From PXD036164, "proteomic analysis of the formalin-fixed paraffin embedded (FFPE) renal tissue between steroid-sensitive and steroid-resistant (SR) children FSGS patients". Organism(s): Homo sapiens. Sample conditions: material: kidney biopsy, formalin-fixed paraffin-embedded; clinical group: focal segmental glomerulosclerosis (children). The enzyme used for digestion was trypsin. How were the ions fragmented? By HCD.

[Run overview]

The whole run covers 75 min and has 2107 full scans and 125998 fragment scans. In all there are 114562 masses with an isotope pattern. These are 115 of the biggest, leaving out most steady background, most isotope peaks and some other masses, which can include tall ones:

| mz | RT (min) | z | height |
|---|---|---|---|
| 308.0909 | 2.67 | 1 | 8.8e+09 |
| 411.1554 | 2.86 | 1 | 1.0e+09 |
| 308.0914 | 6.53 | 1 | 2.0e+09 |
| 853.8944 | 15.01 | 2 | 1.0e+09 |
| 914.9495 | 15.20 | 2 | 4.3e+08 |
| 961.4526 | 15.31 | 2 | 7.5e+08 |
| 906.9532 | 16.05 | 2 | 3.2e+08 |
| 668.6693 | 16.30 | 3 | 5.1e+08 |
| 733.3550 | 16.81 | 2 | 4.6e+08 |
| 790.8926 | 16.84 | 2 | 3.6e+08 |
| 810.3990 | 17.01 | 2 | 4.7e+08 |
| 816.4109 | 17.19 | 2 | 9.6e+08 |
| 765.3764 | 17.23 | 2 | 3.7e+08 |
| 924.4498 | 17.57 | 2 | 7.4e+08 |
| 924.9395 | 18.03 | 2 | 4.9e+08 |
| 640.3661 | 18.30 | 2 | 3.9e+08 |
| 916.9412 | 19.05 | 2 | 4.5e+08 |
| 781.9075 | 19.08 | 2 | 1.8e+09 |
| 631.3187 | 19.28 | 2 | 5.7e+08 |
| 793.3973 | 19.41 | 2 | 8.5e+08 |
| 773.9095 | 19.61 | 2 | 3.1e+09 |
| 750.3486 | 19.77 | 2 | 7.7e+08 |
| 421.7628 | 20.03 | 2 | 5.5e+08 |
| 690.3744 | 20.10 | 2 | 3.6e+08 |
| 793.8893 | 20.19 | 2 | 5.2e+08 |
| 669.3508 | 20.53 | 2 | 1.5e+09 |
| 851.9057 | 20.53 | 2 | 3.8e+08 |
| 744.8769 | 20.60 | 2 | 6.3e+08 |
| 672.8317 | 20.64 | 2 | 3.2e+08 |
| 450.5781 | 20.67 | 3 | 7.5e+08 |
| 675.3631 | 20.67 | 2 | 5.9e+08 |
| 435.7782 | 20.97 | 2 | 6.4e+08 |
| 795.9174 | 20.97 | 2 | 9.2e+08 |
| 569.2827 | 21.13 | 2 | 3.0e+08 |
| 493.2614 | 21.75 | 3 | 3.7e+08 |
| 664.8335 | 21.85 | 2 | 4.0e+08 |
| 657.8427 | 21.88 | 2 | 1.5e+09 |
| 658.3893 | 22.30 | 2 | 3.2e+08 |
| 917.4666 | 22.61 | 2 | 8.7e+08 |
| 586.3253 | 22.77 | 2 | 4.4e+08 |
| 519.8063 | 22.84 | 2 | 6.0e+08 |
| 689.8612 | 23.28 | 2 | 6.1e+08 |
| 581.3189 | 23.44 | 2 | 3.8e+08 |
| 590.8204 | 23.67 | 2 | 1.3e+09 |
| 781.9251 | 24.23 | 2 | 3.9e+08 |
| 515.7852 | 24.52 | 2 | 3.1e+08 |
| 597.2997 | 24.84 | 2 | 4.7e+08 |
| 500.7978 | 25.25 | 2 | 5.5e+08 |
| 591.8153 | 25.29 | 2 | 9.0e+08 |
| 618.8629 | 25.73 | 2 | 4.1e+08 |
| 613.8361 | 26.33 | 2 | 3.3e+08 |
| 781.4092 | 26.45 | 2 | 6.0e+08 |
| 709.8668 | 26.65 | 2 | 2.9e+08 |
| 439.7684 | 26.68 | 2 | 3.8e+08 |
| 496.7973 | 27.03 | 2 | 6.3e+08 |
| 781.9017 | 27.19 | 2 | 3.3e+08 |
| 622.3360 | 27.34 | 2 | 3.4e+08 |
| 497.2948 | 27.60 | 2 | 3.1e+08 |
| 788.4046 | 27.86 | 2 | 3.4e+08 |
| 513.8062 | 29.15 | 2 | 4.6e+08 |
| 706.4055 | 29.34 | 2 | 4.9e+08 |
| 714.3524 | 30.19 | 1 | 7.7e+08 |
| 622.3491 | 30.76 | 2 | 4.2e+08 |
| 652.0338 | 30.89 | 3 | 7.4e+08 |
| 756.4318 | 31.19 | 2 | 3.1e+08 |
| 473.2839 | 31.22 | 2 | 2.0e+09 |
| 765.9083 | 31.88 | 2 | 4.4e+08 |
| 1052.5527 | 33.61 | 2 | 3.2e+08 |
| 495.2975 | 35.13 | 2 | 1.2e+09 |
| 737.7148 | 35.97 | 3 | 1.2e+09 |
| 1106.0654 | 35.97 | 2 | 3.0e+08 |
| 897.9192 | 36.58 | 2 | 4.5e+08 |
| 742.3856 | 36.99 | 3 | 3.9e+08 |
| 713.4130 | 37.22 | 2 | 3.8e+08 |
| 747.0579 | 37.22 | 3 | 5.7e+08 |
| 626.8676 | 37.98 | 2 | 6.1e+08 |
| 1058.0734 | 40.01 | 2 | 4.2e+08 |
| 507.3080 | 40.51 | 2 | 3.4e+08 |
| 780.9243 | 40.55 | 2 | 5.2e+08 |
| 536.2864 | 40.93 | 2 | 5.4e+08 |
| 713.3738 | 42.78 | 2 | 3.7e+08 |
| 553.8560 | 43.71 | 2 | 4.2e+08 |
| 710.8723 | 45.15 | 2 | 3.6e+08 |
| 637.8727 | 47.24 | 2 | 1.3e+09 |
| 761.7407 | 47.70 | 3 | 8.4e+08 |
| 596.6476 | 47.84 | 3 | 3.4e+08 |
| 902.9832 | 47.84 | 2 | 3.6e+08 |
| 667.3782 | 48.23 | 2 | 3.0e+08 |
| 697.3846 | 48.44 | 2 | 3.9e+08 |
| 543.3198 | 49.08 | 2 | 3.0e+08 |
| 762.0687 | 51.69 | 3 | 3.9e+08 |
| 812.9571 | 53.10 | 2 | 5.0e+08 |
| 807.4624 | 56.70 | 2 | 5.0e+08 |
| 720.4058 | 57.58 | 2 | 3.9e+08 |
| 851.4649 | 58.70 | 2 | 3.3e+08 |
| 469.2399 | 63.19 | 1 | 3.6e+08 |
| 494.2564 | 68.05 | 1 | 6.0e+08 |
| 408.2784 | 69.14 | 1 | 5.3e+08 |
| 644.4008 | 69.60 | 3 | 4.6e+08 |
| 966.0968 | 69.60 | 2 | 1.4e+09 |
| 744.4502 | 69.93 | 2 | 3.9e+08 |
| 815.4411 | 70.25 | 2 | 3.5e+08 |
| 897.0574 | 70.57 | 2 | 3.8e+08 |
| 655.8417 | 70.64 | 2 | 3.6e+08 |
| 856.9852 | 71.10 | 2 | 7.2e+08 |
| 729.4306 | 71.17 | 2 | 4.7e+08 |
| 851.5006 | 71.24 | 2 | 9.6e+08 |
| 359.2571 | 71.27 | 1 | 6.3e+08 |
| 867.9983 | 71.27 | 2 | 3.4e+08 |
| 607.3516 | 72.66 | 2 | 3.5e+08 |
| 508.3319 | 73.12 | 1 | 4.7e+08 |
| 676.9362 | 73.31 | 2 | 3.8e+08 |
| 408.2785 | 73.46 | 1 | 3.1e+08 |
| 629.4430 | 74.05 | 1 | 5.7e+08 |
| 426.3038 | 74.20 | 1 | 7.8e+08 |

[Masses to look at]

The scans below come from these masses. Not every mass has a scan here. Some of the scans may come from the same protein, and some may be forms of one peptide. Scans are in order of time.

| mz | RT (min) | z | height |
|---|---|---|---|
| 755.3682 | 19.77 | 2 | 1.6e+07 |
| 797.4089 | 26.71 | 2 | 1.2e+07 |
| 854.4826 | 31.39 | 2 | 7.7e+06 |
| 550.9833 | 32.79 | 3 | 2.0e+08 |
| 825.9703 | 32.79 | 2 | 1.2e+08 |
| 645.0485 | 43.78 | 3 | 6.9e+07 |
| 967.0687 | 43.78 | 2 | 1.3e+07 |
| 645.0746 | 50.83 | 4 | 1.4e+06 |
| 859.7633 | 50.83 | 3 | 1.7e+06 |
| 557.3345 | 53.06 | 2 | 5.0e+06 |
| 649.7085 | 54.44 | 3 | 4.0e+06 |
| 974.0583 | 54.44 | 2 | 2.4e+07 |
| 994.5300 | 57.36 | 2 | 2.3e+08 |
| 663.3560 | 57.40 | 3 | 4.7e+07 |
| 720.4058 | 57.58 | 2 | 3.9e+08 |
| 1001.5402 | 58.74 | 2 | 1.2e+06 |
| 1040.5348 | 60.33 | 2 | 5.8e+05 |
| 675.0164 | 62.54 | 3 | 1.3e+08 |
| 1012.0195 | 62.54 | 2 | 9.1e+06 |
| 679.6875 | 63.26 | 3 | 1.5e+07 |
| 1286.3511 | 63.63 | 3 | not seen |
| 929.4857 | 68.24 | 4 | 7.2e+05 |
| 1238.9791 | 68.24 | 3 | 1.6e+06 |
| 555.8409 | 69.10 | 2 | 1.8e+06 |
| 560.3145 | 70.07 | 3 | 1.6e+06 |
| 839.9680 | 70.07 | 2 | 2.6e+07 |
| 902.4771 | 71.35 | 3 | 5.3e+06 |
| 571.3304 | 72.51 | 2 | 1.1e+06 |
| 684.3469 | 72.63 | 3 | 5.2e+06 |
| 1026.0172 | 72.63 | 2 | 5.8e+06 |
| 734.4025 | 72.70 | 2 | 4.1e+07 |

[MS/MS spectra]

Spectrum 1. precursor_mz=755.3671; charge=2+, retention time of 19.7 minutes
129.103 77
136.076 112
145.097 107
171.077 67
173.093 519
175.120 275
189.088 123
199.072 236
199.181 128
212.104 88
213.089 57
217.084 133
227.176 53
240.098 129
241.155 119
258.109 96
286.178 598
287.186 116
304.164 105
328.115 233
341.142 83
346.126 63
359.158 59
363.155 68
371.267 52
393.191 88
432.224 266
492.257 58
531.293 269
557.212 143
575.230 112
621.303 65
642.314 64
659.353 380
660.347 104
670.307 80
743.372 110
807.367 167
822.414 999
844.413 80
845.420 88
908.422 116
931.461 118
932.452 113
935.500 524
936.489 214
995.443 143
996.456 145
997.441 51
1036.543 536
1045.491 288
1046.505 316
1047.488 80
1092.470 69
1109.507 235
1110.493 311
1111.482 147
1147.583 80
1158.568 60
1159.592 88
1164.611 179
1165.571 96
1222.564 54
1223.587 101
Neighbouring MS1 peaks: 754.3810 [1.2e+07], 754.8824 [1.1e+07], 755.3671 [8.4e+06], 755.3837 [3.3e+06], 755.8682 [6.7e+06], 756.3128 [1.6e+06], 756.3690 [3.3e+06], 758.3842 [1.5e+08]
Interpreted peaks: 136.076 = imm. Y | 175.120 = y1 | 189.088 = a2 | 199.072 = b2-H2O | 217.084 = b2 | 240.098 = EQ-H2O internal | 258.109 = EQ internal | 304.164 = y2 | 328.115 = b3-H2O | 346.126 = b3 | 359.158 = TEQ internal | 432.224 = y3 | 531.293 = y4 | 575.230 = b5 | 659.353 = y5 | 670.307 = b6-H2O | 822.414 = y6 | 935.500 = y7 | 1036.543 = y8 | 1147.583 = y9-NH3 | 1164.611 = y9
Potential peptides:
1. DTEQTLYQVQER [0.99]
Protein: Laminin subunit beta-2 (LAMB2, P55268)

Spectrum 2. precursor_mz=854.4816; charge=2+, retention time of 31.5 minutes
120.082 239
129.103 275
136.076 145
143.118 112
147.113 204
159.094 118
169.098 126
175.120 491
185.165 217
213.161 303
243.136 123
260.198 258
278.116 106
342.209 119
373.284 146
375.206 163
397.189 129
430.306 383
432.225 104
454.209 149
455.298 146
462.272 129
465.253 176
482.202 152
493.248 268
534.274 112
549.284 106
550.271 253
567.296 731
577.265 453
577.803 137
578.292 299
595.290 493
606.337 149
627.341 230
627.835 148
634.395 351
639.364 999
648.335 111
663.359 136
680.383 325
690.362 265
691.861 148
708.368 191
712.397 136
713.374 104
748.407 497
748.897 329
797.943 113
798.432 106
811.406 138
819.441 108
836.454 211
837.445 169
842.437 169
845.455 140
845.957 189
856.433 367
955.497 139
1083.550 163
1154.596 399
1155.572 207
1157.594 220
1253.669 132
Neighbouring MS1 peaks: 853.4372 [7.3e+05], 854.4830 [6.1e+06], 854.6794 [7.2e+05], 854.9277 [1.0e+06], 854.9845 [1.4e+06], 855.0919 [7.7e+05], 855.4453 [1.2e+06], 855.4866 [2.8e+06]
Interpreted peaks: 175.120 = y1 | 185.165 = a2 | 213.161 = b2 | 455.298 = b4 | 462.272 = y4 | 577.803 = y10++ | 627.341 = y11++ | 648.335 = y6 | 691.861 = y12++ | 748.407 = y13++ | 797.943 = y14++ | 845.957 = parent-NH3++ | 955.497 = y8 | 1083.550 = y9 | 1154.596 = y10 | 1253.669 = y11
Potential peptides:
1. LVLEVAQH(+57.02)LGESTVR [0.70]
2. something else [0.30]
Protein: ATP synthase F(1) complex subunit beta, mitochondrial (ATP5F1B, P06576), if the peptide is right

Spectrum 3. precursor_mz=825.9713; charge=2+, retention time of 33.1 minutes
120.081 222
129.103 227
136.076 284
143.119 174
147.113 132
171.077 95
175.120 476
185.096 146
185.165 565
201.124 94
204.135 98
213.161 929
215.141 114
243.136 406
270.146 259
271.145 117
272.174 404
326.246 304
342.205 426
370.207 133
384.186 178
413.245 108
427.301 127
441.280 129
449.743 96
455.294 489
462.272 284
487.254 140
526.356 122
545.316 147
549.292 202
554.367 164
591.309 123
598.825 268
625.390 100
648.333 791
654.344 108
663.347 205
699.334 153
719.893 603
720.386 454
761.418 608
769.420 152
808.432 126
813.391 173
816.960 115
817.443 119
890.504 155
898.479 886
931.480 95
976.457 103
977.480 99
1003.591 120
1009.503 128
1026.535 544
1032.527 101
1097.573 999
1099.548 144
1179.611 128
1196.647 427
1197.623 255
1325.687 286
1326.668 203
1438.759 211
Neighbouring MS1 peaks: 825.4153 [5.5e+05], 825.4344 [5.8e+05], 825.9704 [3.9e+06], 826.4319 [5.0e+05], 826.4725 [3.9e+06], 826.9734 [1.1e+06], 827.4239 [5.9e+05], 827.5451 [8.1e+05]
Interpreted peaks: 175.120 = y1 | 185.165 = a2 | 201.124 = TV internal | 213.161 = b2 | 215.141 = LE-CO internal | 243.136 = LE internal | 326.246 = b3 | 342.205 = VLE internal | 449.743 = y8++ | 455.294 = b4 | 462.272 = y4 | 549.292 = y10++ | 591.309 = y5 | 598.825 = y11++ | 625.390 = b6 | 648.333 = y6 | 654.344 = y12-H2O++ | 663.347 = y12++ | 719.893 = y13++ | 761.418 = y7 | 769.420 = y14++ | 816.960 = parent-H2O++ | 817.443 = parent-NH3++ | 890.504 = b8 | 898.479 = y8 | 1003.591 = b9 | 1009.503 = y9-NH3 | 1026.535 = y9 | 1097.573 = y10 | 1179.611 = y11-NH3 | 1196.647 = y11 | 1325.687 = y12 | 1438.759 = y13
Potential peptides:
1. LVLEVAQHLGESTVR [0.99]
Protein: ATP synthase F(1) complex subunit beta, mitochondrial (ATP5F1B, P06576)

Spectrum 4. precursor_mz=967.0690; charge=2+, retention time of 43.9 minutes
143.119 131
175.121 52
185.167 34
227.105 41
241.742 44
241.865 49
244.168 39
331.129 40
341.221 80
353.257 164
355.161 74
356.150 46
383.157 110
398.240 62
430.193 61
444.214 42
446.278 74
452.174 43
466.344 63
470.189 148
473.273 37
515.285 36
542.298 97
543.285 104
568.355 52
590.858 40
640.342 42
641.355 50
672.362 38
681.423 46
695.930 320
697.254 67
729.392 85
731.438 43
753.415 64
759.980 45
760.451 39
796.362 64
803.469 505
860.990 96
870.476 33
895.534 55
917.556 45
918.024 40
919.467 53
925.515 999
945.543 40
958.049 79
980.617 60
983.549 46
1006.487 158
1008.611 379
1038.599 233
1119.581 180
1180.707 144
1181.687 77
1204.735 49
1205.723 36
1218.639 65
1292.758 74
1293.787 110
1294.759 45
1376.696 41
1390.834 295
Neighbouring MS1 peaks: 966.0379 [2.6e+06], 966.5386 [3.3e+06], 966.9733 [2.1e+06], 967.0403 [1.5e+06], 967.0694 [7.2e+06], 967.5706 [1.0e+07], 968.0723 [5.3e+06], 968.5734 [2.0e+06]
Interpreted peaks: 175.121 = y1 | 185.167 = a2 | 227.105 = PE internal | 331.129 = DSGA internal | 353.257 = PIK(+14.02) internal | 446.278 = y4 | 466.344 = PIK(+14.02)I internal | 515.285 = a6 | 543.285 = b6 | 590.858 = y11++ | 640.342 = b7 | 672.362 = y6 | 695.930 = y13++ | 729.392 = y7 | 731.438 = y14++ | 753.415 = b8 | 803.469 = y16++ | 860.990 = y17++ | 895.534 = b9 | 925.515 = y9 | 958.049 = parent-H2O++ | 980.617 = a10 | 1008.611 = b10 | 1038.599 = y10 | 1180.707 = y11 | 1204.735 = b12 | 1293.787 = y12 | 1390.834 = y13
Potential peptides:
1. VLDSGAPIK(+14.02)IPVGPETLGR [0.90]
Protein: ATP synthase F(1) complex subunit beta, mitochondrial (ATP5F1B, P06576)

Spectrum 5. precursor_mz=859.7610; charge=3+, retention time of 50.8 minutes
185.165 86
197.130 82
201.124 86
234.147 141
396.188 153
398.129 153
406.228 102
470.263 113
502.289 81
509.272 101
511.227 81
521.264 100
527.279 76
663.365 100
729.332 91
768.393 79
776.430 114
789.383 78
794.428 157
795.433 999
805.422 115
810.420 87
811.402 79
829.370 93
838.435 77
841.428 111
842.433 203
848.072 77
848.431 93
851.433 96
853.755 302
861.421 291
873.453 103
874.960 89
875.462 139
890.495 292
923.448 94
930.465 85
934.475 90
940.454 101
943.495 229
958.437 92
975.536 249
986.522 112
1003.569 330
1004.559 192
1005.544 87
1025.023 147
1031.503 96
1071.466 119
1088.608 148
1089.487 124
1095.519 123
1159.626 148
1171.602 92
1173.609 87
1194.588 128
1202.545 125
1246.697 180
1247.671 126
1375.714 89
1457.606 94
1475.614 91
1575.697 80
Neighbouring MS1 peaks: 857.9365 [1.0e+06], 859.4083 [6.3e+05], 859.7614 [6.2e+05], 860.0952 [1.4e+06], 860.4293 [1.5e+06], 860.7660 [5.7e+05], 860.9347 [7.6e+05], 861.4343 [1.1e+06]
Interpreted peaks: 234.147 = y2 | 398.129 = b4-H2O | 406.228 = y4 | 502.289 = y9++ | 521.264 = y5 | 663.365 = y6 | 853.755 = parent-H2O+++ | 873.453 = y8-NH3 | 874.960 = y16++ | 875.462 = y16++ isotope | 890.495 = y8 | 934.475 = y17-H2O++ | 943.495 = y17++ | 1003.569 = y9 | 1025.023 = y18++ | 1246.697 = y12 | 1457.606 = b13-H2O | 1475.614 = b13
Potential peptides:
1. EGNDLYHEMIESGVINLK(+14.02)DATSK [0.85]
2. something else [0.15]
Protein: ATP synthase F(1) complex subunit beta, mitochondrial (ATP5F1B, P06576)

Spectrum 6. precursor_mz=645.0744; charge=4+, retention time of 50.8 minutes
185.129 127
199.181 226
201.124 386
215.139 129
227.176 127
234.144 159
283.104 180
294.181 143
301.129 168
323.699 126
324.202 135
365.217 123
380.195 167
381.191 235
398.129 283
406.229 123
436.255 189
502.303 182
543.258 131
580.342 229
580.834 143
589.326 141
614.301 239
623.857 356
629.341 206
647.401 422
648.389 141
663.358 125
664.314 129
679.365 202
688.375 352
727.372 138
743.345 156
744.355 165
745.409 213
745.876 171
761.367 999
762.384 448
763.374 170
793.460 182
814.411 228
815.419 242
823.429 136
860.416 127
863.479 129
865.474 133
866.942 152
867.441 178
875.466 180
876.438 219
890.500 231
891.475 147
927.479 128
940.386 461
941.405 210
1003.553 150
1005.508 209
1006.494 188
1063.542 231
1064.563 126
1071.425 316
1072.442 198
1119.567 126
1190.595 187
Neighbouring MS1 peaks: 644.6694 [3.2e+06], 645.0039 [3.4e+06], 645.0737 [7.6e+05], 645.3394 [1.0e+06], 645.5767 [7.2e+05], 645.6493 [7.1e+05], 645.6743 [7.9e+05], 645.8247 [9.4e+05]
Interpreted peaks: 234.144 = y2 | 283.104 = b3-H2O | 398.129 = b4-H2O | 406.229 = y4 | 502.303 = y9++ | 543.258 = LYHE internal | 580.342 = y11++ | 623.857 = y12++ | 663.358 = y6 | 679.365 = y13-H2O++ | 688.375 = y13++ | 890.500 = y8 | 940.386 = b8-H2O | 1071.425 = b9-H2O
Potential peptides:
1. EGNDLYHEMIESGVINLK(+14.02)DATSK [0.30]
2. EGNDLYHEMIESGVINLKD(+14.02)ATSK [0.10]
3. something else [0.60]
The doubt is over which residue is modified.
Protein: ATP synthase F(1) complex subunit beta, mitochondrial (ATP5F1B, P06576), if the peptide is right

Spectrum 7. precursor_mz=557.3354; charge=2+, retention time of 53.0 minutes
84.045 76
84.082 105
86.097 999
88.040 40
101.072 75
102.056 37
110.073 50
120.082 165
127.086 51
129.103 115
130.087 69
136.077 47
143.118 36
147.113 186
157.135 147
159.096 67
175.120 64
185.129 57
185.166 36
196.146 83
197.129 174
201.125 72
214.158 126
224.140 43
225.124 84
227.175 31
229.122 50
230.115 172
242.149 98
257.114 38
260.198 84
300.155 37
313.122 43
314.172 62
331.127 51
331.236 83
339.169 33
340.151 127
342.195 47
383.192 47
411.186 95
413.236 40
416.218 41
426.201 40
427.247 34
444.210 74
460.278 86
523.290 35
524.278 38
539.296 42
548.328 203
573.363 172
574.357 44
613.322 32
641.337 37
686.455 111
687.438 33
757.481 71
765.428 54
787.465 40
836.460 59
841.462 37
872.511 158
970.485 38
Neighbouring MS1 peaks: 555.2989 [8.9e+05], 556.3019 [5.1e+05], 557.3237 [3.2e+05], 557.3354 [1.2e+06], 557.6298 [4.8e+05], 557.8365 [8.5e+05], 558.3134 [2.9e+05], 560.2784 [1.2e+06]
Interpreted peaks: 84.045 = imm. E-H2O | 84.082 = imm. K-NH3 | 86.097 = imm. L/I | 88.040 = imm. D | 101.072 = a1 | 102.056 = imm. E | 129.103 = y1-H2O | 130.087 = y1-NH3 | 147.113 = y1 | 157.135 = AL-CO internal | 185.129 = AL internal | 214.158 = a2 | 224.140 = b2-H2O | 225.124 = b2-NH3 | 227.175 = LL internal | 242.149 = b2 | 260.198 = y2 | 300.155 = LDA internal | 314.172 = LEA internal | 331.236 = y3 | 339.169 = b3-H2O | 340.151 = b3-NH3 | 411.186 = b4-NH3 | 460.278 = y4 | 523.290 = b5-H2O | 524.278 = b5-NH3 | 548.328 = parent-H2O++ | 573.363 = y5 | 757.481 = y7 | 836.460 = b8-H2O | 872.511 = y8
Potential peptides:
1. QLDALLEALK [0.99]
Protein: Laminin subunit beta-2 (LAMB2, P55268)

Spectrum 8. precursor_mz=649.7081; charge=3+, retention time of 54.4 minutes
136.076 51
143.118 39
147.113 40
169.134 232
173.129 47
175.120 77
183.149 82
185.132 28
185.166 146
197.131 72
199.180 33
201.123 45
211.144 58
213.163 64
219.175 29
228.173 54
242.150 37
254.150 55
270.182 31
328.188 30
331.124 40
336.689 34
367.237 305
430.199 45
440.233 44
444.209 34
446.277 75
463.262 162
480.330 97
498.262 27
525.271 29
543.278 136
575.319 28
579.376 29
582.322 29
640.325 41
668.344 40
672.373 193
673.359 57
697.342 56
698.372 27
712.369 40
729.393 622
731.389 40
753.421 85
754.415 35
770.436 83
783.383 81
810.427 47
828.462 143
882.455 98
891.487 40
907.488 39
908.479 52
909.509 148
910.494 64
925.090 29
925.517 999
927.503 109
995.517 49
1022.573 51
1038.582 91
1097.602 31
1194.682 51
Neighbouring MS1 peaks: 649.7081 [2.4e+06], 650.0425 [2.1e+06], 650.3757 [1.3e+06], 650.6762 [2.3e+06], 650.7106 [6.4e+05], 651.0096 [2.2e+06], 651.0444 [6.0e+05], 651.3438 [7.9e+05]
Against scan 4, this peptide measures about 13.98 Da heavier. Shared peaks include scan 4's b6, b8, y1, y4, y6, y7 and y9. Shifted by that mass: that scan's b9 to 909.509, y11 to 1194.682.
Interpreted peaks: 169.134 = PV-CO internal | 175.120 = y1 | 183.149 = PI-CO internal | 185.166 = a2 | 197.131 = PV internal | 211.144 = PI internal | 213.163 = b2 | 254.150 = PVG internal | 270.182 = IK(+27.99) internal | 328.188 = b3 | 331.124 = DSGA internal | 336.689 = y6++ | 367.237 = PIK(+27.99) internal | 446.277 = y4 | 463.262 = y9++ | 498.262 = PETLG internal | 525.271 = b6-H2O | 543.278 = b6 | 575.319 = y5 | 640.325 = b7 | 672.373 = y6 | 712.369 = y7-NH3 | 729.393 = y7 | 753.421 = b8 | 828.462 = y8 | 891.487 = b9-H2O | 908.479 = y9-NH3 | 909.509 = b9 | 925.517 = y9 | 1194.682 = y11
Potential peptides:
1. VLDSGAPIK(+27.99)IPVGPETLGR [0.90]
Protein: ATP synthase F(1) complex subunit beta, mitochondrial (ATP5F1B, P06576)

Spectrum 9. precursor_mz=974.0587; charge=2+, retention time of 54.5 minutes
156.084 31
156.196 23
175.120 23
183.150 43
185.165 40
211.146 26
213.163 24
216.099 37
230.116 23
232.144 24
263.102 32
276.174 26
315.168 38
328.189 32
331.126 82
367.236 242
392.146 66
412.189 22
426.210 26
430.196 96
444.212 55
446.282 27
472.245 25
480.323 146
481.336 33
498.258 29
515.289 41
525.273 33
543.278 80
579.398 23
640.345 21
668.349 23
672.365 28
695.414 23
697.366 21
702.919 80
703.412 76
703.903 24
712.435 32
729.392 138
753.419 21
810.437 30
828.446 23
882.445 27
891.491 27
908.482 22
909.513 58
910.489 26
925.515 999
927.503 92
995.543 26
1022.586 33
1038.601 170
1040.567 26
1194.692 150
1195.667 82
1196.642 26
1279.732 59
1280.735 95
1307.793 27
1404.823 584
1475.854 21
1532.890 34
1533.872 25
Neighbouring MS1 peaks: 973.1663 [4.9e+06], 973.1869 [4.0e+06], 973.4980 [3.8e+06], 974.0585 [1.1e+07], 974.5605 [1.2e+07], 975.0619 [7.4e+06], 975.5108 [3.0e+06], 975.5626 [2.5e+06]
Same neutral mass as scan 8, at another charge and at about the same time. Recurring here: scan 8's b9, y1, y4, y6, y7, y8, y9 and y11.
Interpreted peaks: 175.120 = y1 | 183.150 = PI-CO internal | 185.165 = a2 | 211.146 = PI internal | 213.163 = b2 | 216.099 = SGA internal | 232.144 = y2 | 328.189 = b3 | 331.126 = DSGA internal | 367.236 = PIK(+27.99) internal | 446.282 = y4 | 472.245 = b5 | 480.323 = PIK(+27.99)I internal | 498.258 = PETLG internal | 515.289 = a6 | 525.273 = b6-H2O | 543.278 = b6 | 640.345 = b7 | 672.365 = y6 | 702.919 = y13++ | 729.392 = y7 | 753.419 = b8 | 810.437 = y8-H2O | 828.446 = y8 | 891.491 = b9-H2O | 908.482 = y9-NH3 | 909.513 = b9 | 925.515 = y9 | 1022.586 = b10 | 1038.601 = y10 | 1194.692 = y11 | 1307.793 = y12 | 1404.823 = y13 | 1475.854 = y14 | 1532.890 = y15
Potential peptides:
1. VLDSGAPIK(+27.99)IPVGPETLGR [0.90]
Protein: ATP synthase F(1) complex subunit beta, mitochondrial (ATP5F1B, P06576)

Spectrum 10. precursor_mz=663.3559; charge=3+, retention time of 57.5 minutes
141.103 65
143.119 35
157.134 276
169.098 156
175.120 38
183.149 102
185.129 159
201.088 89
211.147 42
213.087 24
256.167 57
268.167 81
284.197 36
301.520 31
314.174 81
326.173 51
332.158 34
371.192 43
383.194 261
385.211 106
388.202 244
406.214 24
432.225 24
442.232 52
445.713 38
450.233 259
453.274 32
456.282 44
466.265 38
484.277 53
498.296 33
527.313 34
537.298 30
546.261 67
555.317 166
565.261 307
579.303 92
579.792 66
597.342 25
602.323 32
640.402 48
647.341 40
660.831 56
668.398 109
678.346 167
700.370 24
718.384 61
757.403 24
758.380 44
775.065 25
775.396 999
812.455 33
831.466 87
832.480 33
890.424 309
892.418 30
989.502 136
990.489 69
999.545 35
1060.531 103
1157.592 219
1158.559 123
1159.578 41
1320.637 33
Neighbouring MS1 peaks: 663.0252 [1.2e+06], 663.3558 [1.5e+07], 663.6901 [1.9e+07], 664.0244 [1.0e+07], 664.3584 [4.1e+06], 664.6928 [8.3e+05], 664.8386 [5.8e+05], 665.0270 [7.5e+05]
Interpreted peaks: 141.103 = PA-CO internal | 157.134 = a2 | 169.098 = PA internal | 175.120 = y1 | 183.149 = PL-CO internal | 185.129 = b2 | 201.088 = AE internal | 211.147 = PL internal | 213.087 = DP internal | 256.167 = b3 | 268.167 = PAV internal | 284.197 = LGI internal | 314.174 = IAE internal | 326.173 = DPL internal | 371.192 = AELG internal | 383.194 = PAVD internal | 385.211 = b4 | 388.202 = y7++ | 432.225 = y4-H2O | 445.713 = y8++ | 450.233 = y4 | 498.296 = b5 | 537.298 = b6-H2O | 555.317 = b6 | 565.261 = y5 | 579.303 = y11++ | 640.402 = a7 | 660.831 = y12++ | 668.398 = b7 | 678.346 = y6 | 758.380 = y7-NH3 | 775.396 = y7 | 831.466 = b8 | 890.424 = y8 | 989.502 = y9 | 999.545 = b10 | 1060.531 = y10 | 1157.592 = y11 | 1320.637 = y12
Potential peptides:
1. AIAELGIYPAVDPLDSTSR [0.99]
Protein: ATP synthase F(1) complex subunit beta, mitochondrial (ATP5F1B, P06576)

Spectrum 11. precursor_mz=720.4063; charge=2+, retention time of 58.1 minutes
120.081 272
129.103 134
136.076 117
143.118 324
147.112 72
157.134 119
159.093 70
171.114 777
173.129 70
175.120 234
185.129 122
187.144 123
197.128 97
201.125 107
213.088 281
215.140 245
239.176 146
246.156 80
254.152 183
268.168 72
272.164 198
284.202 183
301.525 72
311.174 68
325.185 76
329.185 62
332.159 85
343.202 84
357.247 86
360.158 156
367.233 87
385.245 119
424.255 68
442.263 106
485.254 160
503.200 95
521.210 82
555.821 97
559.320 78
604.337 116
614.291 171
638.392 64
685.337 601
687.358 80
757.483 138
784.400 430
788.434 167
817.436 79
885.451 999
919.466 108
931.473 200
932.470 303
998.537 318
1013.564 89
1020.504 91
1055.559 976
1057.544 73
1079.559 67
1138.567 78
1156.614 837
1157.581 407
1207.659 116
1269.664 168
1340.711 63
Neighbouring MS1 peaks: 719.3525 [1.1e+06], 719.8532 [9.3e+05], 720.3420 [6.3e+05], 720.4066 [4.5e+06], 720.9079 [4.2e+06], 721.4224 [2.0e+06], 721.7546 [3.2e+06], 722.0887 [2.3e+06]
Interpreted peaks: 120.081 = imm. F | 136.076 = imm. Y | 143.118 = a2 | 157.134 = AL-CO internal | 171.114 = b2 | 173.129 = TV-CO internal | 175.120 = y1 | 185.129 = AL internal | 187.144 = LT-CO internal | 197.128 = LT-H2O internal | 201.125 = TV internal | 215.140 = LT internal | 254.152 = LTG-H2O internal | 272.164 = LTG internal | 284.202 = b3 | 343.202 = ALTG internal | 367.233 = b4-H2O | 385.245 = b4 | 424.255 = b5-H2O | 442.263 = b5 | 485.254 = y3 | 614.291 = y4 | 638.392 = b7-H2O | 685.337 = y5 | 784.400 = y6 | 885.451 = y7 | 998.537 = y8 | 1055.559 = y9 | 1156.614 = y10 | 1269.664 = y11 | 1340.711 = y12
Potential peptides:
1. VALTGLTVAEYFR [0.99]
Protein: ATP synthase F(1) complex subunit beta, mitochondrial (ATP5F1B, P06576)

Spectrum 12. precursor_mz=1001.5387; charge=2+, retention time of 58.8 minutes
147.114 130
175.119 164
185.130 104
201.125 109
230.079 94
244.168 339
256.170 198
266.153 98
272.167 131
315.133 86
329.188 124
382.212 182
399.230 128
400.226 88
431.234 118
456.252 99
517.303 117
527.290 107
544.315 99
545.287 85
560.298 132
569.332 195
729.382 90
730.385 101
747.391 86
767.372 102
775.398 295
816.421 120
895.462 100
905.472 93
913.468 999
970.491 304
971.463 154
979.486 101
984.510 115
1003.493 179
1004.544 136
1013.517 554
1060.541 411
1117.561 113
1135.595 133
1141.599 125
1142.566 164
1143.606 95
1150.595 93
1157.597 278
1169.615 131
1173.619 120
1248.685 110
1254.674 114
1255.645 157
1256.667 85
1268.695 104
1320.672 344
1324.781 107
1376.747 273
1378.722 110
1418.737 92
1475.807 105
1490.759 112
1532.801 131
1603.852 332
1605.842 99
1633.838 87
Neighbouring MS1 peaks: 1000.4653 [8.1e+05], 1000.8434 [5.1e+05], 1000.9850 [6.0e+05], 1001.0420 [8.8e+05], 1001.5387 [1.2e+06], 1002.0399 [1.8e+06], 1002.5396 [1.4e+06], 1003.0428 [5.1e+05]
Relative to scan 10, the neutral mass is about 14.02 Da heavier. The peaks in common include scan 10's b2, b3, y1, y7, y10 and y11. Moved by the same mass: scan 10's b4 to 399.230, b6 to 569.332.
Interpreted peaks: 175.119 = y1 | 185.130 = b2 | 256.170 = b3 | 399.230 = b4 | 431.234 = GIYP internal | 569.332 = b6 | 775.398 = y7 | 971.463 = y9-H2O | 1060.541 = y10 | 1157.597 = y11 | 1320.672 = y12 | 1490.759 = y14 | 1603.852 = y15
Potential peptides:
1. AIAE(+14.02)LGIYPAVDPLDSTSR [0.90]
Protein: ATP synthase F(1) complex subunit beta, mitochondrial (ATP5F1B, P06576)

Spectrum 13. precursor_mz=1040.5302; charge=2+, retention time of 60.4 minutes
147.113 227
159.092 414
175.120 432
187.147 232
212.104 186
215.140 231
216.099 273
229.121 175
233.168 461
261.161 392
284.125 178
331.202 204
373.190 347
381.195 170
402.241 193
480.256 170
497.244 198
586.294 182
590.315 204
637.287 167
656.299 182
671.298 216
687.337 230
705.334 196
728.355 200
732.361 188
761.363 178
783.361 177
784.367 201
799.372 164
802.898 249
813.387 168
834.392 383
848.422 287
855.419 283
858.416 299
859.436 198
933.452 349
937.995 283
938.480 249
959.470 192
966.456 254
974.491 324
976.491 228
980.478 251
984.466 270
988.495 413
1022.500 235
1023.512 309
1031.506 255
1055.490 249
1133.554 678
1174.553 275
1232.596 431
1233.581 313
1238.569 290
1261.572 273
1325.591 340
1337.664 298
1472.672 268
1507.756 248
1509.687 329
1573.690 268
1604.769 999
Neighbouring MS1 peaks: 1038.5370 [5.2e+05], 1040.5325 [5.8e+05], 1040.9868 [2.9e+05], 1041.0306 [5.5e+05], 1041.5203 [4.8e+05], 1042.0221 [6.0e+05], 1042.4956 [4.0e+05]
Interpreted peaks: 147.113 = y1 | 233.168 = a2 | 261.161 = b2 | 687.337 = y6 | 802.898 = y14++ | 834.392 = y7 | 848.422 = b7 | 858.416 = y15-NH3++ | 933.452 = y8 | 1031.506 = parent-H2O++ | 1133.554 = y10 | 1232.596 = y11 | 1507.756 = y13 | 1604.769 = y14
Potential peptides:
1. FLSQPFQVAEVFTGH(+57.02)MGK [0.50]
2. FLSQPFQVAEVFTGHM(+57.02)GK [0.20]
3. something else [0.30]
The doubt is over which residue is modified.
Protein: ATP synthase F(1) complex subunit beta, mitochondrial (ATP5F1B, P06576), if the peptide is right

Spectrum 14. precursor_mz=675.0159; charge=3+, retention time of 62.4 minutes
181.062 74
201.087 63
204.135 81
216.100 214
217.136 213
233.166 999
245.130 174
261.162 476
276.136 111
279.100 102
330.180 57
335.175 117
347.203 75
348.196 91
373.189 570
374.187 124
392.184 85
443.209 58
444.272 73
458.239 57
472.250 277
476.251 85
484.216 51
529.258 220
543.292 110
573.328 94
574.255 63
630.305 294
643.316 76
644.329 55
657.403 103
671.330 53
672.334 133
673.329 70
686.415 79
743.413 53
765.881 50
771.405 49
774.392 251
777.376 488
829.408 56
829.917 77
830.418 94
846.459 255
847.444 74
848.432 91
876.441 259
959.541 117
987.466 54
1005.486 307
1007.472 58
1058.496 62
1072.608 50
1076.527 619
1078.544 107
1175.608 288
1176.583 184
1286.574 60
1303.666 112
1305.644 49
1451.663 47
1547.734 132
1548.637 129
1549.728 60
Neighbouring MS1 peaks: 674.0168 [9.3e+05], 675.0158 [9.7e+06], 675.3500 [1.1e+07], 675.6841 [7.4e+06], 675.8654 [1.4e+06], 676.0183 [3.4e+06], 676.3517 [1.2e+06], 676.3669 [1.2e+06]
Interpreted peaks: 201.087 = AE internal | 204.135 = y2 | 216.100 = SQ internal | 217.136 = PF-CO internal | 233.166 = a2 | 245.130 = PF internal | 261.162 = b2 | 276.136 = FQ internal | 330.180 = b3-H2O | 335.175 = y3 | 348.196 = b3 | 373.189 = QPF internal | 443.209 = FTGH internal | 458.239 = b4-H2O | 476.251 = b4 | 529.258 = y5 | 543.292 = PFQVA internal | 630.305 = y6 | 643.316 = y12-H2O++ | 672.334 = PFQVAE internal | 765.881 = y14-NH3++ | 774.392 = y14++ | 777.376 = y7 | 829.408 = y15-H2O++ | 829.917 = y15-NH3++ | 830.418 = b7-H2O | 848.432 = b7 | 876.441 = y8 | 987.466 = y9-H2O | 1005.486 = y9 | 1076.527 = y10 | 1175.608 = y11 | 1303.666 = y12
Potential peptides:
1. FLSQPFQVAEVFTGHMGK [0.99]
Protein: ATP synthase F(1) complex subunit beta, mitochondrial (ATP5F1B, P06576)

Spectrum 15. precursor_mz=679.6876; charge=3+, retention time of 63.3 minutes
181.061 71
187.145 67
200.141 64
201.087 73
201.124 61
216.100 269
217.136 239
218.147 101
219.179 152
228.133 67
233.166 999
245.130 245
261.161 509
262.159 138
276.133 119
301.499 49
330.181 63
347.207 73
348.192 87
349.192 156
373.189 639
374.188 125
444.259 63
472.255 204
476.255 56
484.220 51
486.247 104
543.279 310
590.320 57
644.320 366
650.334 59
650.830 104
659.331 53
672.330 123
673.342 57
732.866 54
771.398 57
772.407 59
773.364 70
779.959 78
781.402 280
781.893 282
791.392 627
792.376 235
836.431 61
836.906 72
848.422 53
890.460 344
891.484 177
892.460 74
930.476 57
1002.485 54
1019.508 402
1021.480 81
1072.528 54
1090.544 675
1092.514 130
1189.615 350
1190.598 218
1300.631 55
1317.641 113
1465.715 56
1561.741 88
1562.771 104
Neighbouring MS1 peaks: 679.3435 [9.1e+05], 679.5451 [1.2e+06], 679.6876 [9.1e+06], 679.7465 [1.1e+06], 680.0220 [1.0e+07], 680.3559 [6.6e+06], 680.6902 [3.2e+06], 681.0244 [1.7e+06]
Interpreted peaks: no assignments
Potential peptides: unassigned

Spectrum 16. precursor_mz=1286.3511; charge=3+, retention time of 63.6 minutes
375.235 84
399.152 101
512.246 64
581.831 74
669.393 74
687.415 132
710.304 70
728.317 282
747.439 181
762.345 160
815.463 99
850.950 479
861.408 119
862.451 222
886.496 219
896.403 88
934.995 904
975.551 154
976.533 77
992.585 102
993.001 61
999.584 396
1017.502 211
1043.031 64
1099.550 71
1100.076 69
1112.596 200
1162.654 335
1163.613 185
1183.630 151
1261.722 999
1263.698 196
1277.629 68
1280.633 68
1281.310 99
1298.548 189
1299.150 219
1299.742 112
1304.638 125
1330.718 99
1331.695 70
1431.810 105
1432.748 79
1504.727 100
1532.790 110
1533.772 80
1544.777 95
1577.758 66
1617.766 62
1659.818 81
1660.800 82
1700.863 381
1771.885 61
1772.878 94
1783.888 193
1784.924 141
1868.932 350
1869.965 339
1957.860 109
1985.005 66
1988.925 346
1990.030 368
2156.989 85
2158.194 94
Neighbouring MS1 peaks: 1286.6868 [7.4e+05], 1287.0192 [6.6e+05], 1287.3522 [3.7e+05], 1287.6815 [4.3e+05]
Interpreted peaks: 375.235 = y3 | 399.152 = PADD internal | 581.831 = b11++ | 669.393 = b7-H2O | 687.415 = b7 | 747.439 = y7 | 815.463 = b8 | 850.950 = y16++ | 862.451 = y8 | 886.496 = b9 | 934.995 = y18++ | 975.551 = y9 | 999.584 = b10 | 1043.031 = y20++ | 1112.596 = y10 | 1162.654 = b11 | 1183.630 = y11 | 1261.722 = b12 | 1330.718 = y12 | 1432.748 = b28-H2O++ | 1532.790 = y14 | 1700.863 = y16
Potential peptides:
1. K(+14.02)GSITSVQAIYVPADDLTDPAPATTFAHLDATTVLSR [0.35]
2. something else [0.65]
Protein: ATP synthase F(1) complex subunit beta, mitochondrial (ATP5F1B, P06576), if the peptide is right

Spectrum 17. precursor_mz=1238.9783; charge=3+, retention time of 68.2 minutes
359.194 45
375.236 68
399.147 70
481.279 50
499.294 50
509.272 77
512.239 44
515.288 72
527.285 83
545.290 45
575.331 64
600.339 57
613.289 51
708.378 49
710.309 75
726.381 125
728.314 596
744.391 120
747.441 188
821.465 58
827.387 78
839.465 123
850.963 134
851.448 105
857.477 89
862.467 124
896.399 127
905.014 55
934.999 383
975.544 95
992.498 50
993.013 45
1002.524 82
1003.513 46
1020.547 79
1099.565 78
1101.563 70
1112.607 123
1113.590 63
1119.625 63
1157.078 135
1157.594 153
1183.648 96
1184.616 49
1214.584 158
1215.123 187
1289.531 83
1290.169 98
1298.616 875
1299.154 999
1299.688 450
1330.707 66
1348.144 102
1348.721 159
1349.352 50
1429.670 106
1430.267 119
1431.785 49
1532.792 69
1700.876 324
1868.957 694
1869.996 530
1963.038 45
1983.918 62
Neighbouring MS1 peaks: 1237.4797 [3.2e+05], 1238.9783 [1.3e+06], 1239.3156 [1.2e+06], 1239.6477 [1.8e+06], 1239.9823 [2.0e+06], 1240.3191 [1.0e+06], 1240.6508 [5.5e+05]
Interpreted peaks: 359.194 = b4 | 375.236 = y3 | 512.239 = PADDL internal | 527.285 = b6-H2O | 545.290 = b6 | 726.381 = b8-H2O | 744.391 = b8 | 747.441 = y7 | 839.465 = b9-H2O | 850.963 = y16++ | 857.477 = b9 | 862.467 = y8 | 934.999 = y18++ | 975.544 = y9 | 992.498 = y19++ | 1002.524 = b10-H2O | 1003.513 = b10-NH3 | 1020.547 = b10 | 1099.565 = y21++ | 1112.607 = y10 | 1119.625 = b11 | 1157.078 = y22++ | 1183.648 = y11 | 1214.584 = y23++ | 1330.707 = y12 | 1431.785 = y13 | 1532.792 = y14 | 1700.876 = y16 | 1868.957 = y18
Potential peptides:
1. GSITSVQAIYVPADDLTDPAPATTFAHLDATTVLSR [0.99]
Protein: ATP synthase F(1) complex subunit beta, mitochondrial (ATP5F1B, P06576)

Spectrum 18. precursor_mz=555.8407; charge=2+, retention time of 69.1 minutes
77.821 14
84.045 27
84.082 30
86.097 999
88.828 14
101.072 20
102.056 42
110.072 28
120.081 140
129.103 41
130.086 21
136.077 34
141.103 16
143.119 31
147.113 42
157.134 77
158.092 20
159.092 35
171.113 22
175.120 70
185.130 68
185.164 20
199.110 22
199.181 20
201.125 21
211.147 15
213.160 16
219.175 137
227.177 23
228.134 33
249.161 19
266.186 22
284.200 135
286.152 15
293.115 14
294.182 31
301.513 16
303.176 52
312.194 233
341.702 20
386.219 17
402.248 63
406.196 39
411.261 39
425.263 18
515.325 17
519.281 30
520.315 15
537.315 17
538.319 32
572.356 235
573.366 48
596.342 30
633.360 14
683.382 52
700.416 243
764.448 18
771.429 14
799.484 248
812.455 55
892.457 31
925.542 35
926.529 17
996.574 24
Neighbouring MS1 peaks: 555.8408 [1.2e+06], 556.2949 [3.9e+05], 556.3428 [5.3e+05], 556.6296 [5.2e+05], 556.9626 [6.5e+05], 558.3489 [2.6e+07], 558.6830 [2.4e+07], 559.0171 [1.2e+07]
Interpreted peaks: 84.045 = imm. Q-NH3 | 86.097 = imm. L/I | 101.072 = imm. Q | 158.092 = y1-NH3 | 171.113 = a2 | 175.120 = y1 | 185.164 = IV-CO internal | 199.110 = b2 | 213.160 = IV internal | 228.134 = VQ internal | 284.200 = a3 | 286.152 = y3-NH3 | 294.182 = b3-H2O | 303.176 = y3 | 312.194 = b3 | 402.248 = y4 | 411.261 = b4 | 515.325 = y5 | 572.356 = y6 | 596.342 = b6 | 683.382 = y7-NH3 | 700.416 = y7 | 799.484 = y8
Potential peptides:
1. (+27.99)-LGIVQGIVGAR [0.85]
2. something else [0.15]
Protein: Laminin subunit beta-2 (LAMB2, P55268)

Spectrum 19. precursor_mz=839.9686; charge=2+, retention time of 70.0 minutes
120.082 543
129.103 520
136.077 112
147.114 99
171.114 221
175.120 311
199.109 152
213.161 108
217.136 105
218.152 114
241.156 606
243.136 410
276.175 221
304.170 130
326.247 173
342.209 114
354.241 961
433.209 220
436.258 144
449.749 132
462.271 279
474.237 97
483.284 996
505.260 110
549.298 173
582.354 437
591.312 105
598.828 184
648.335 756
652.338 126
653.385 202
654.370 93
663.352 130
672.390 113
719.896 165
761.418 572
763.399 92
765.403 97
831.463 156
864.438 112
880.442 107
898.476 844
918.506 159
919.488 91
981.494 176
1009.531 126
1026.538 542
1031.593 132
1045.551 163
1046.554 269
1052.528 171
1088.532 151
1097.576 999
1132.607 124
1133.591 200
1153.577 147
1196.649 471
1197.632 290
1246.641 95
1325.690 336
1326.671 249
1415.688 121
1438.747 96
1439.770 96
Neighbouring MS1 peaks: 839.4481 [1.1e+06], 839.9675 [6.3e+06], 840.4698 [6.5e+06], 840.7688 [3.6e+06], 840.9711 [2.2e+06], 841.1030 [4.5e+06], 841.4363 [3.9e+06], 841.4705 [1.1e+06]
Compared with scan 3, the neutral mass is about 27.99 Da heavier. Recurring here: scan 3's y9, y10, y10++, y11, y11++, y12, y12++ and y13++. Shifted by that mass: that scan's b2 to 241.156, b3 to 354.241, b4 to 483.284, b6 to 653.385, b8 to 918.506.
Interpreted peaks: 171.114 = VA internal | 175.120 = y1 | 213.161 = a2 | 241.156 = b2 | 243.136 = LE internal | 326.247 = a3 | 354.241 = b3 | 449.749 = y8++ | 462.271 = y4 | 483.284 = b4 | 505.260 = y9-NH3++ | 549.298 = y10++ | 582.354 = b5 | 591.312 = y5 | 598.828 = y11++ | 648.335 = y6 | 653.385 = b6 | 663.352 = y12++ | 719.896 = y13++ | 761.418 = y7 | 831.463 = parent-NH3++ | 898.476 = y8 | 918.506 = b8 | 1026.538 = y9 | 1031.593 = b9 | 1097.576 = y10 | 1196.649 = y11 | 1325.690 = y12
Potential peptides:
1. (+27.99)-LVLEVAQHLGESTVR [0.85]
2. something else [0.15]
Protein: ATP synthase F(1) complex subunit beta, mitochondrial (ATP5F1B, P06576)

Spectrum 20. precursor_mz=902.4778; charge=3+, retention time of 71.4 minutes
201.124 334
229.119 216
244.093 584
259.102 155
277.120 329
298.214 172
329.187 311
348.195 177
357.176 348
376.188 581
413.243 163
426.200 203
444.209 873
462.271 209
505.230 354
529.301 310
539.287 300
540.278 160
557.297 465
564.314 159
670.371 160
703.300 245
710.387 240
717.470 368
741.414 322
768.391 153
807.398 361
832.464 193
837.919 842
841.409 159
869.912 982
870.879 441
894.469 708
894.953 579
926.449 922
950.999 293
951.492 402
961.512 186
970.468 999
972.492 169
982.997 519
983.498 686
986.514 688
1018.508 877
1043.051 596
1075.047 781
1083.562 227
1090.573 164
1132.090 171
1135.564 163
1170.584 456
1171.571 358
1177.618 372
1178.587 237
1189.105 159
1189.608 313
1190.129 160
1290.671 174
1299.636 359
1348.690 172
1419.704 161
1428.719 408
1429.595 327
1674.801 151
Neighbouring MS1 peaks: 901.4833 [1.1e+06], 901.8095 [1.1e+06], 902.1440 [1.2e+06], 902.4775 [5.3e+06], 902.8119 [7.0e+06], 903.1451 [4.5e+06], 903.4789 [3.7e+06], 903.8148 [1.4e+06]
Interpreted peaks: 201.124 = b2 | 298.214 = IIA internal | 329.187 = b3 | 357.176 = LQD internal | 413.243 = DIIA internal | 426.200 = b4-H2O | 444.209 = b4 | 462.271 = y4 | 529.301 = a5 | 539.287 = b5-H2O | 557.297 = b5 | 670.371 = b6 | 717.470 = y6 | 741.414 = b7 | 837.919 = y15-CH4SO++ | 841.409 = y14++ | 869.912 = y15++ | 926.449 = y16++ | 950.999 = y17-CH4SO++ | 961.512 = y8 | 982.997 = y17++ | 983.498 = y17++ isotope | 986.514 = y18-CH4SO++ | 1018.508 = y18++ | 1043.051 = y19-CH4SO++ | 1075.047 = y19++ | 1090.573 = y9 | 1177.618 = y10 | 1189.105 = y21++ | 1189.608 = y21++ isotope | 1290.671 = y11
Potential peptides:
1. SLQDIIAILGM(+15.99)DELSEEDK(+14.02)LTVSR [0.70]
2. SLQDIIAILGM(+15.99)DELSE(+14.02)EDKLTVSR [0.05]
3. SLQDIIAILGM(+15.99)DELSEE(+14.02)DKLTVSR [0.05]
4. something else [0.20]
The doubt is over which residue is modified.
Protein: ATP synthase F(1) complex subunit beta, mitochondrial (ATP5F1B, P06576)

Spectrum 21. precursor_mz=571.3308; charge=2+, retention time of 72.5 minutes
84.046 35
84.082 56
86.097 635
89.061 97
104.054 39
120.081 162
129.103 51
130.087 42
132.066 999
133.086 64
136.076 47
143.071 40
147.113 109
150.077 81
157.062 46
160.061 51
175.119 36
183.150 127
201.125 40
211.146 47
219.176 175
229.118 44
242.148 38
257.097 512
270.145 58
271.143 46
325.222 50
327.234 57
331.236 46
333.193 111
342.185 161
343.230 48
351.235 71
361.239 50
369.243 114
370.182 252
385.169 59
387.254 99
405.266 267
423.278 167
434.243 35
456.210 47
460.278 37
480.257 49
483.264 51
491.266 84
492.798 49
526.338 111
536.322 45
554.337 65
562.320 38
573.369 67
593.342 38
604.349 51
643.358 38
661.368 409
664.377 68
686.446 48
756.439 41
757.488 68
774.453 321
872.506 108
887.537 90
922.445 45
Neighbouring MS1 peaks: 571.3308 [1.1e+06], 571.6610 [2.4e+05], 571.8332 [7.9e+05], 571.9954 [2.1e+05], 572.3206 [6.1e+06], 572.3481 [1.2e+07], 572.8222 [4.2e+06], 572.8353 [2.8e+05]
Compared with scan 7, this peptide measures about 27.99 Da heavier. Shared peaks include scan 7's y1, y3, y4, y5, y7 and y8. Shifted by that mass: that scan's b2 to 270.145.
Interpreted peaks: 84.046 = imm. E-H2O | 84.082 = imm. K-NH3 | 86.097 = imm. L/I | 129.103 = y1-H2O | 130.087 = y1-NH3 | 147.113 = y1 | 157.062 = b1 | 242.148 = a2 | 270.145 = b2 | 331.236 = y3 | 385.169 = b3 | 456.210 = b4 | 460.278 = y4 | 562.320 = parent-H2O++ | 573.369 = y5 | 664.377 = b6-H2O | 686.446 = y6 | 757.488 = y7 | 872.506 = y8
Potential peptides:
1. (+27.99)-QLDALLEALK [0.75]
2. something else [0.25]
Protein: Laminin subunit beta-2 (LAMB2, P55268), if the peptide is right

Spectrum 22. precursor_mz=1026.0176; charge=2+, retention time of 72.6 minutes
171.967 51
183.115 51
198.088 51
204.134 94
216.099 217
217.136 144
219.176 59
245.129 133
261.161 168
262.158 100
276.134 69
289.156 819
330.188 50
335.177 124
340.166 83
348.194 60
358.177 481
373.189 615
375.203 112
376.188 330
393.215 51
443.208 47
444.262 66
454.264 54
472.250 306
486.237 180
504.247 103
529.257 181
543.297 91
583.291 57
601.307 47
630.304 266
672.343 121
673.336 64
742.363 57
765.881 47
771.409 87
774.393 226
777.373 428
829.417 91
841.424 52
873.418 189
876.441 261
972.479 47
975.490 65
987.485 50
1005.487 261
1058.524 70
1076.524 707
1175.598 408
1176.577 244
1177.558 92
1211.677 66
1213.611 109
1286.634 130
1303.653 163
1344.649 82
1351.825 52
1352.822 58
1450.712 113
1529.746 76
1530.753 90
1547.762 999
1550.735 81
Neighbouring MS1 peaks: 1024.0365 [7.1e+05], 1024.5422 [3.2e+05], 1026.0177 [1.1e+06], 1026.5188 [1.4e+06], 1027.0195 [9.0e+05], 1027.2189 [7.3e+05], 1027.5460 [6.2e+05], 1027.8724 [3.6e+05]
Compared with scan 14, this peptide measures about 27.99 Da heavier. The peaks in common include scan 14's y5, y6, y7, y9, y10, y11, y12 and y14++. Shifted by that mass: that scan's b2 to 289.156, b3 to 376.188, b4 to 504.247, b7 to 876.441.
Interpreted peaks: 198.088 = SQ-H2O internal | 204.134 = y2 | 216.099 = SQ internal | 217.136 = PF-CO internal | 245.129 = PF internal | 261.161 = a2 | 276.134 = FQ internal | 289.156 = b2 | 335.177 = y3 | 348.194 = a3 | 358.177 = b3-H2O | 373.189 = QPF internal | 375.203 = FQV internal | 376.188 = b3 | 443.208 = FTGH internal | 486.237 = b4-H2O | 504.247 = b4 | 529.257 = y5 | 543.297 = PFQVA internal | 583.291 = b5-H2O | 601.307 = b5 | 630.304 = y6 | 672.343 = PFQVAE internal | 765.881 = y14-NH3++ | 774.393 = y14++ | 777.373 = y7 | 829.417 = y15-H2O++ | 873.418 = y16-NH3++ | 876.441 = b7 | 975.490 = b8 | 987.485 = y9-H2O | 1005.487 = y9 | 1058.524 = y10-H2O | 1076.524 = y10 | 1175.598 = y11 | 1286.634 = y12-NH3 | 1303.653 = y12 | 1450.712 = y13 | 1529.746 = y14-H2O | 1530.753 = y14-NH3 | 1547.762 = y14
Potential peptides:
1. (+27.99)-FLSQPFQVAEVFTGHMGK [0.85]
2. something else [0.15]
Protein: ATP synthase F(1) complex subunit beta, mitochondrial (ATP5F1B, P06576)

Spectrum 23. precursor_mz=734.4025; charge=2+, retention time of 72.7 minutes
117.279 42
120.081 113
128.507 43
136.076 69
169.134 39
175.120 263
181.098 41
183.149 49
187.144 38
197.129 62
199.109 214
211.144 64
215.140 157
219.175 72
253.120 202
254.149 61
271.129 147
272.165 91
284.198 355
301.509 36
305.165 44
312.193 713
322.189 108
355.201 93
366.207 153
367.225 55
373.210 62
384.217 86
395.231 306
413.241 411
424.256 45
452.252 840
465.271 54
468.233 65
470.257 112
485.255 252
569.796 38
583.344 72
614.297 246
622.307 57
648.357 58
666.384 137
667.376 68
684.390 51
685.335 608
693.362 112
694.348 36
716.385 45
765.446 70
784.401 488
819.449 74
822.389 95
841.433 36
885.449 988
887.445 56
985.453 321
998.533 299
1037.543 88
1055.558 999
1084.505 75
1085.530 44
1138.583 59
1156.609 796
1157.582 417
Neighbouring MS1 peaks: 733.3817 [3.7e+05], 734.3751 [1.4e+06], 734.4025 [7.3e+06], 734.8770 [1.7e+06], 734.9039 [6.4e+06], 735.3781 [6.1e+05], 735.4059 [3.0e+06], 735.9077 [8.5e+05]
Compared with scan 11, the neutral mass is about 27.99 Da heavier. Recurring here: scan 11's y3, y4, y5, y6, y7, y8, y9 and y10. Moved by the same mass: scan 11's b2 to 199.109, b3 to 312.193, b4 to 413.241, b5 to 470.257.
Interpreted peaks: 120.081 = imm. F | 136.076 = imm. Y | 175.120 = y1 | 181.098 = b2-H2O | 187.144 = LT-CO internal | 197.129 = LT-H2O internal | 199.109 = b2 | 215.140 = LT internal | 284.198 = a3 | 305.165 = y2-NH3 | 312.193 = b3 | 322.189 = y2 | 373.210 = TGLT internal | 395.231 = b4-H2O | 413.241 = b4 | 452.252 = b5-H2O | 470.257 = b5 | 485.255 = y3 | 569.796 = y10-H2O++ | 583.344 = b6 | 614.297 = y4 | 666.384 = b7-H2O | 684.390 = b7 | 685.335 = y5 | 765.446 = b8-H2O | 784.401 = y6 | 885.449 = y7 | 998.533 = y8 | 1037.543 = y9-H2O | 1055.558 = y9 | 1138.583 = y10-H2O | 1156.609 = y10
Potential peptides:
1. (+27.99)-VALTGLTVAEYFR [0.90]
Protein: ATP synthase F(1) complex subunit beta, mitochondrial (ATP5F1B, P06576)

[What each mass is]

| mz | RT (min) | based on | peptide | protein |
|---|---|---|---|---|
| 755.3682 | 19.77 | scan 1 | DTEQTLYQVQER | LAMB2 |
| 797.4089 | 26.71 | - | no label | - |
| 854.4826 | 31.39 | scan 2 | LVLEVAQH(+57.02)LGESTVR (uncertain) | ATP5F1B, if the peptide is right |
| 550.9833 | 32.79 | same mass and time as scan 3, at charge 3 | LVLEVAQHLGESTVR | ATP5F1B |
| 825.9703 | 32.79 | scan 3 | LVLEVAQHLGESTVR | ATP5F1B |
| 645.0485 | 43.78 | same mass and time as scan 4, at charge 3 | VLDSGAPIK(+14.02)IPVGPETLGR | ATP5F1B |
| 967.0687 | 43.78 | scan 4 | VLDSGAPIK(+14.02)IPVGPETLGR | ATP5F1B |
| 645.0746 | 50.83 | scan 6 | EGNDLYHEMIESGVINLK(+14.02)DATSK (only a guess) | ATP5F1B, if the peptide is right |
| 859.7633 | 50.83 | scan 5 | EGNDLYHEMIESGVINLK(+14.02)DATSK | ATP5F1B |
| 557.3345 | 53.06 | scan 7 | QLDALLEALK | LAMB2 |
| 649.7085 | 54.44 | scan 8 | VLDSGAPIK(+27.99)IPVGPETLGR | ATP5F1B |
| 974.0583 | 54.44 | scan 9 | VLDSGAPIK(+27.99)IPVGPETLGR | ATP5F1B |
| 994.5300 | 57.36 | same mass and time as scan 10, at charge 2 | AIAELGIYPAVDPLDSTSR | ATP5F1B |
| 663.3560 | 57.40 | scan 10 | AIAELGIYPAVDPLDSTSR | ATP5F1B |
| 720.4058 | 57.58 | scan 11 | VALTGLTVAEYFR | ATP5F1B |
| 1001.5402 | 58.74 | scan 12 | AIAE(+14.02)LGIYPAVDPLDSTSR | ATP5F1B |
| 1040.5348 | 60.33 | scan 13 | FLSQPFQVAEVFTGH(+57.02)MGK (only a guess) | ATP5F1B, if the peptide is right |
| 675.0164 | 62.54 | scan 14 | FLSQPFQVAEVFTGHMGK | ATP5F1B |
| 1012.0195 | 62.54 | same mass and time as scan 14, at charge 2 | FLSQPFQVAEVFTGHMGK | ATP5F1B |
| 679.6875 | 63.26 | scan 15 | no label | - |
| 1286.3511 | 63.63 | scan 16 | K(+14.02)GSITSVQAIYVPADDLTDPAPATTFAHLDATTVLSR (only a guess) | ATP5F1B, if the peptide is right |
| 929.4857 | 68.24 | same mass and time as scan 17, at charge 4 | GSITSVQAIYVPADDLTDPAPATTFAHLDATTVLSR | ATP5F1B |
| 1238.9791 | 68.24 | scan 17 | GSITSVQAIYVPADDLTDPAPATTFAHLDATTVLSR | ATP5F1B |
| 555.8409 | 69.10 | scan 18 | (+27.99)-LGIVQGIVGAR | LAMB2 |
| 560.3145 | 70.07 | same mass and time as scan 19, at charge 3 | (+27.99)-LVLEVAQHLGESTVR | ATP5F1B |
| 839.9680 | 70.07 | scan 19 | (+27.99)-LVLEVAQHLGESTVR | ATP5F1B |
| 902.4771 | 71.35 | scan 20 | SLQDIIAILGM(+15.99)DELSEEDK(+14.02)LTVSR (site uncertain) | ATP5F1B |
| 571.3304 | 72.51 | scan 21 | (+27.99)-QLDALLEALK (uncertain) | LAMB2, if the peptide is right |
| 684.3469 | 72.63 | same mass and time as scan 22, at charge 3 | (+27.99)-FLSQPFQVAEVFTGHMGK | ATP5F1B |
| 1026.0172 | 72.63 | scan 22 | (+27.99)-FLSQPFQVAEVFTGHMGK | ATP5F1B |
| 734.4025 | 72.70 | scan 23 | (+27.99)-VALTGLTVAEYFR | ATP5F1B |

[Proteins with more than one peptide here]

- Scans 1, 7 and 18: 3 peptides of Laminin subunit beta-2 (LAMB2, P55268). These scans cover residues 1238-1248, 1634-1645 and 1662-1671 of its 1798 residues. Scan 21 may belong here too.
- Scans 3, 4, 5, 8, 9, 10, 11, 12, 14, 17, 19, 20, 22 and 23: 8 peptides of ATP synthase F(1) complex subunit beta, mitochondrial (ATP5F1B, P06576). These scans cover residues 95-109, 125-143, 242-264, 282-294, 352-406, 433-456 and 463-480 of its 529 residues. Scans 2, 6, 13 and 16 may belong here too.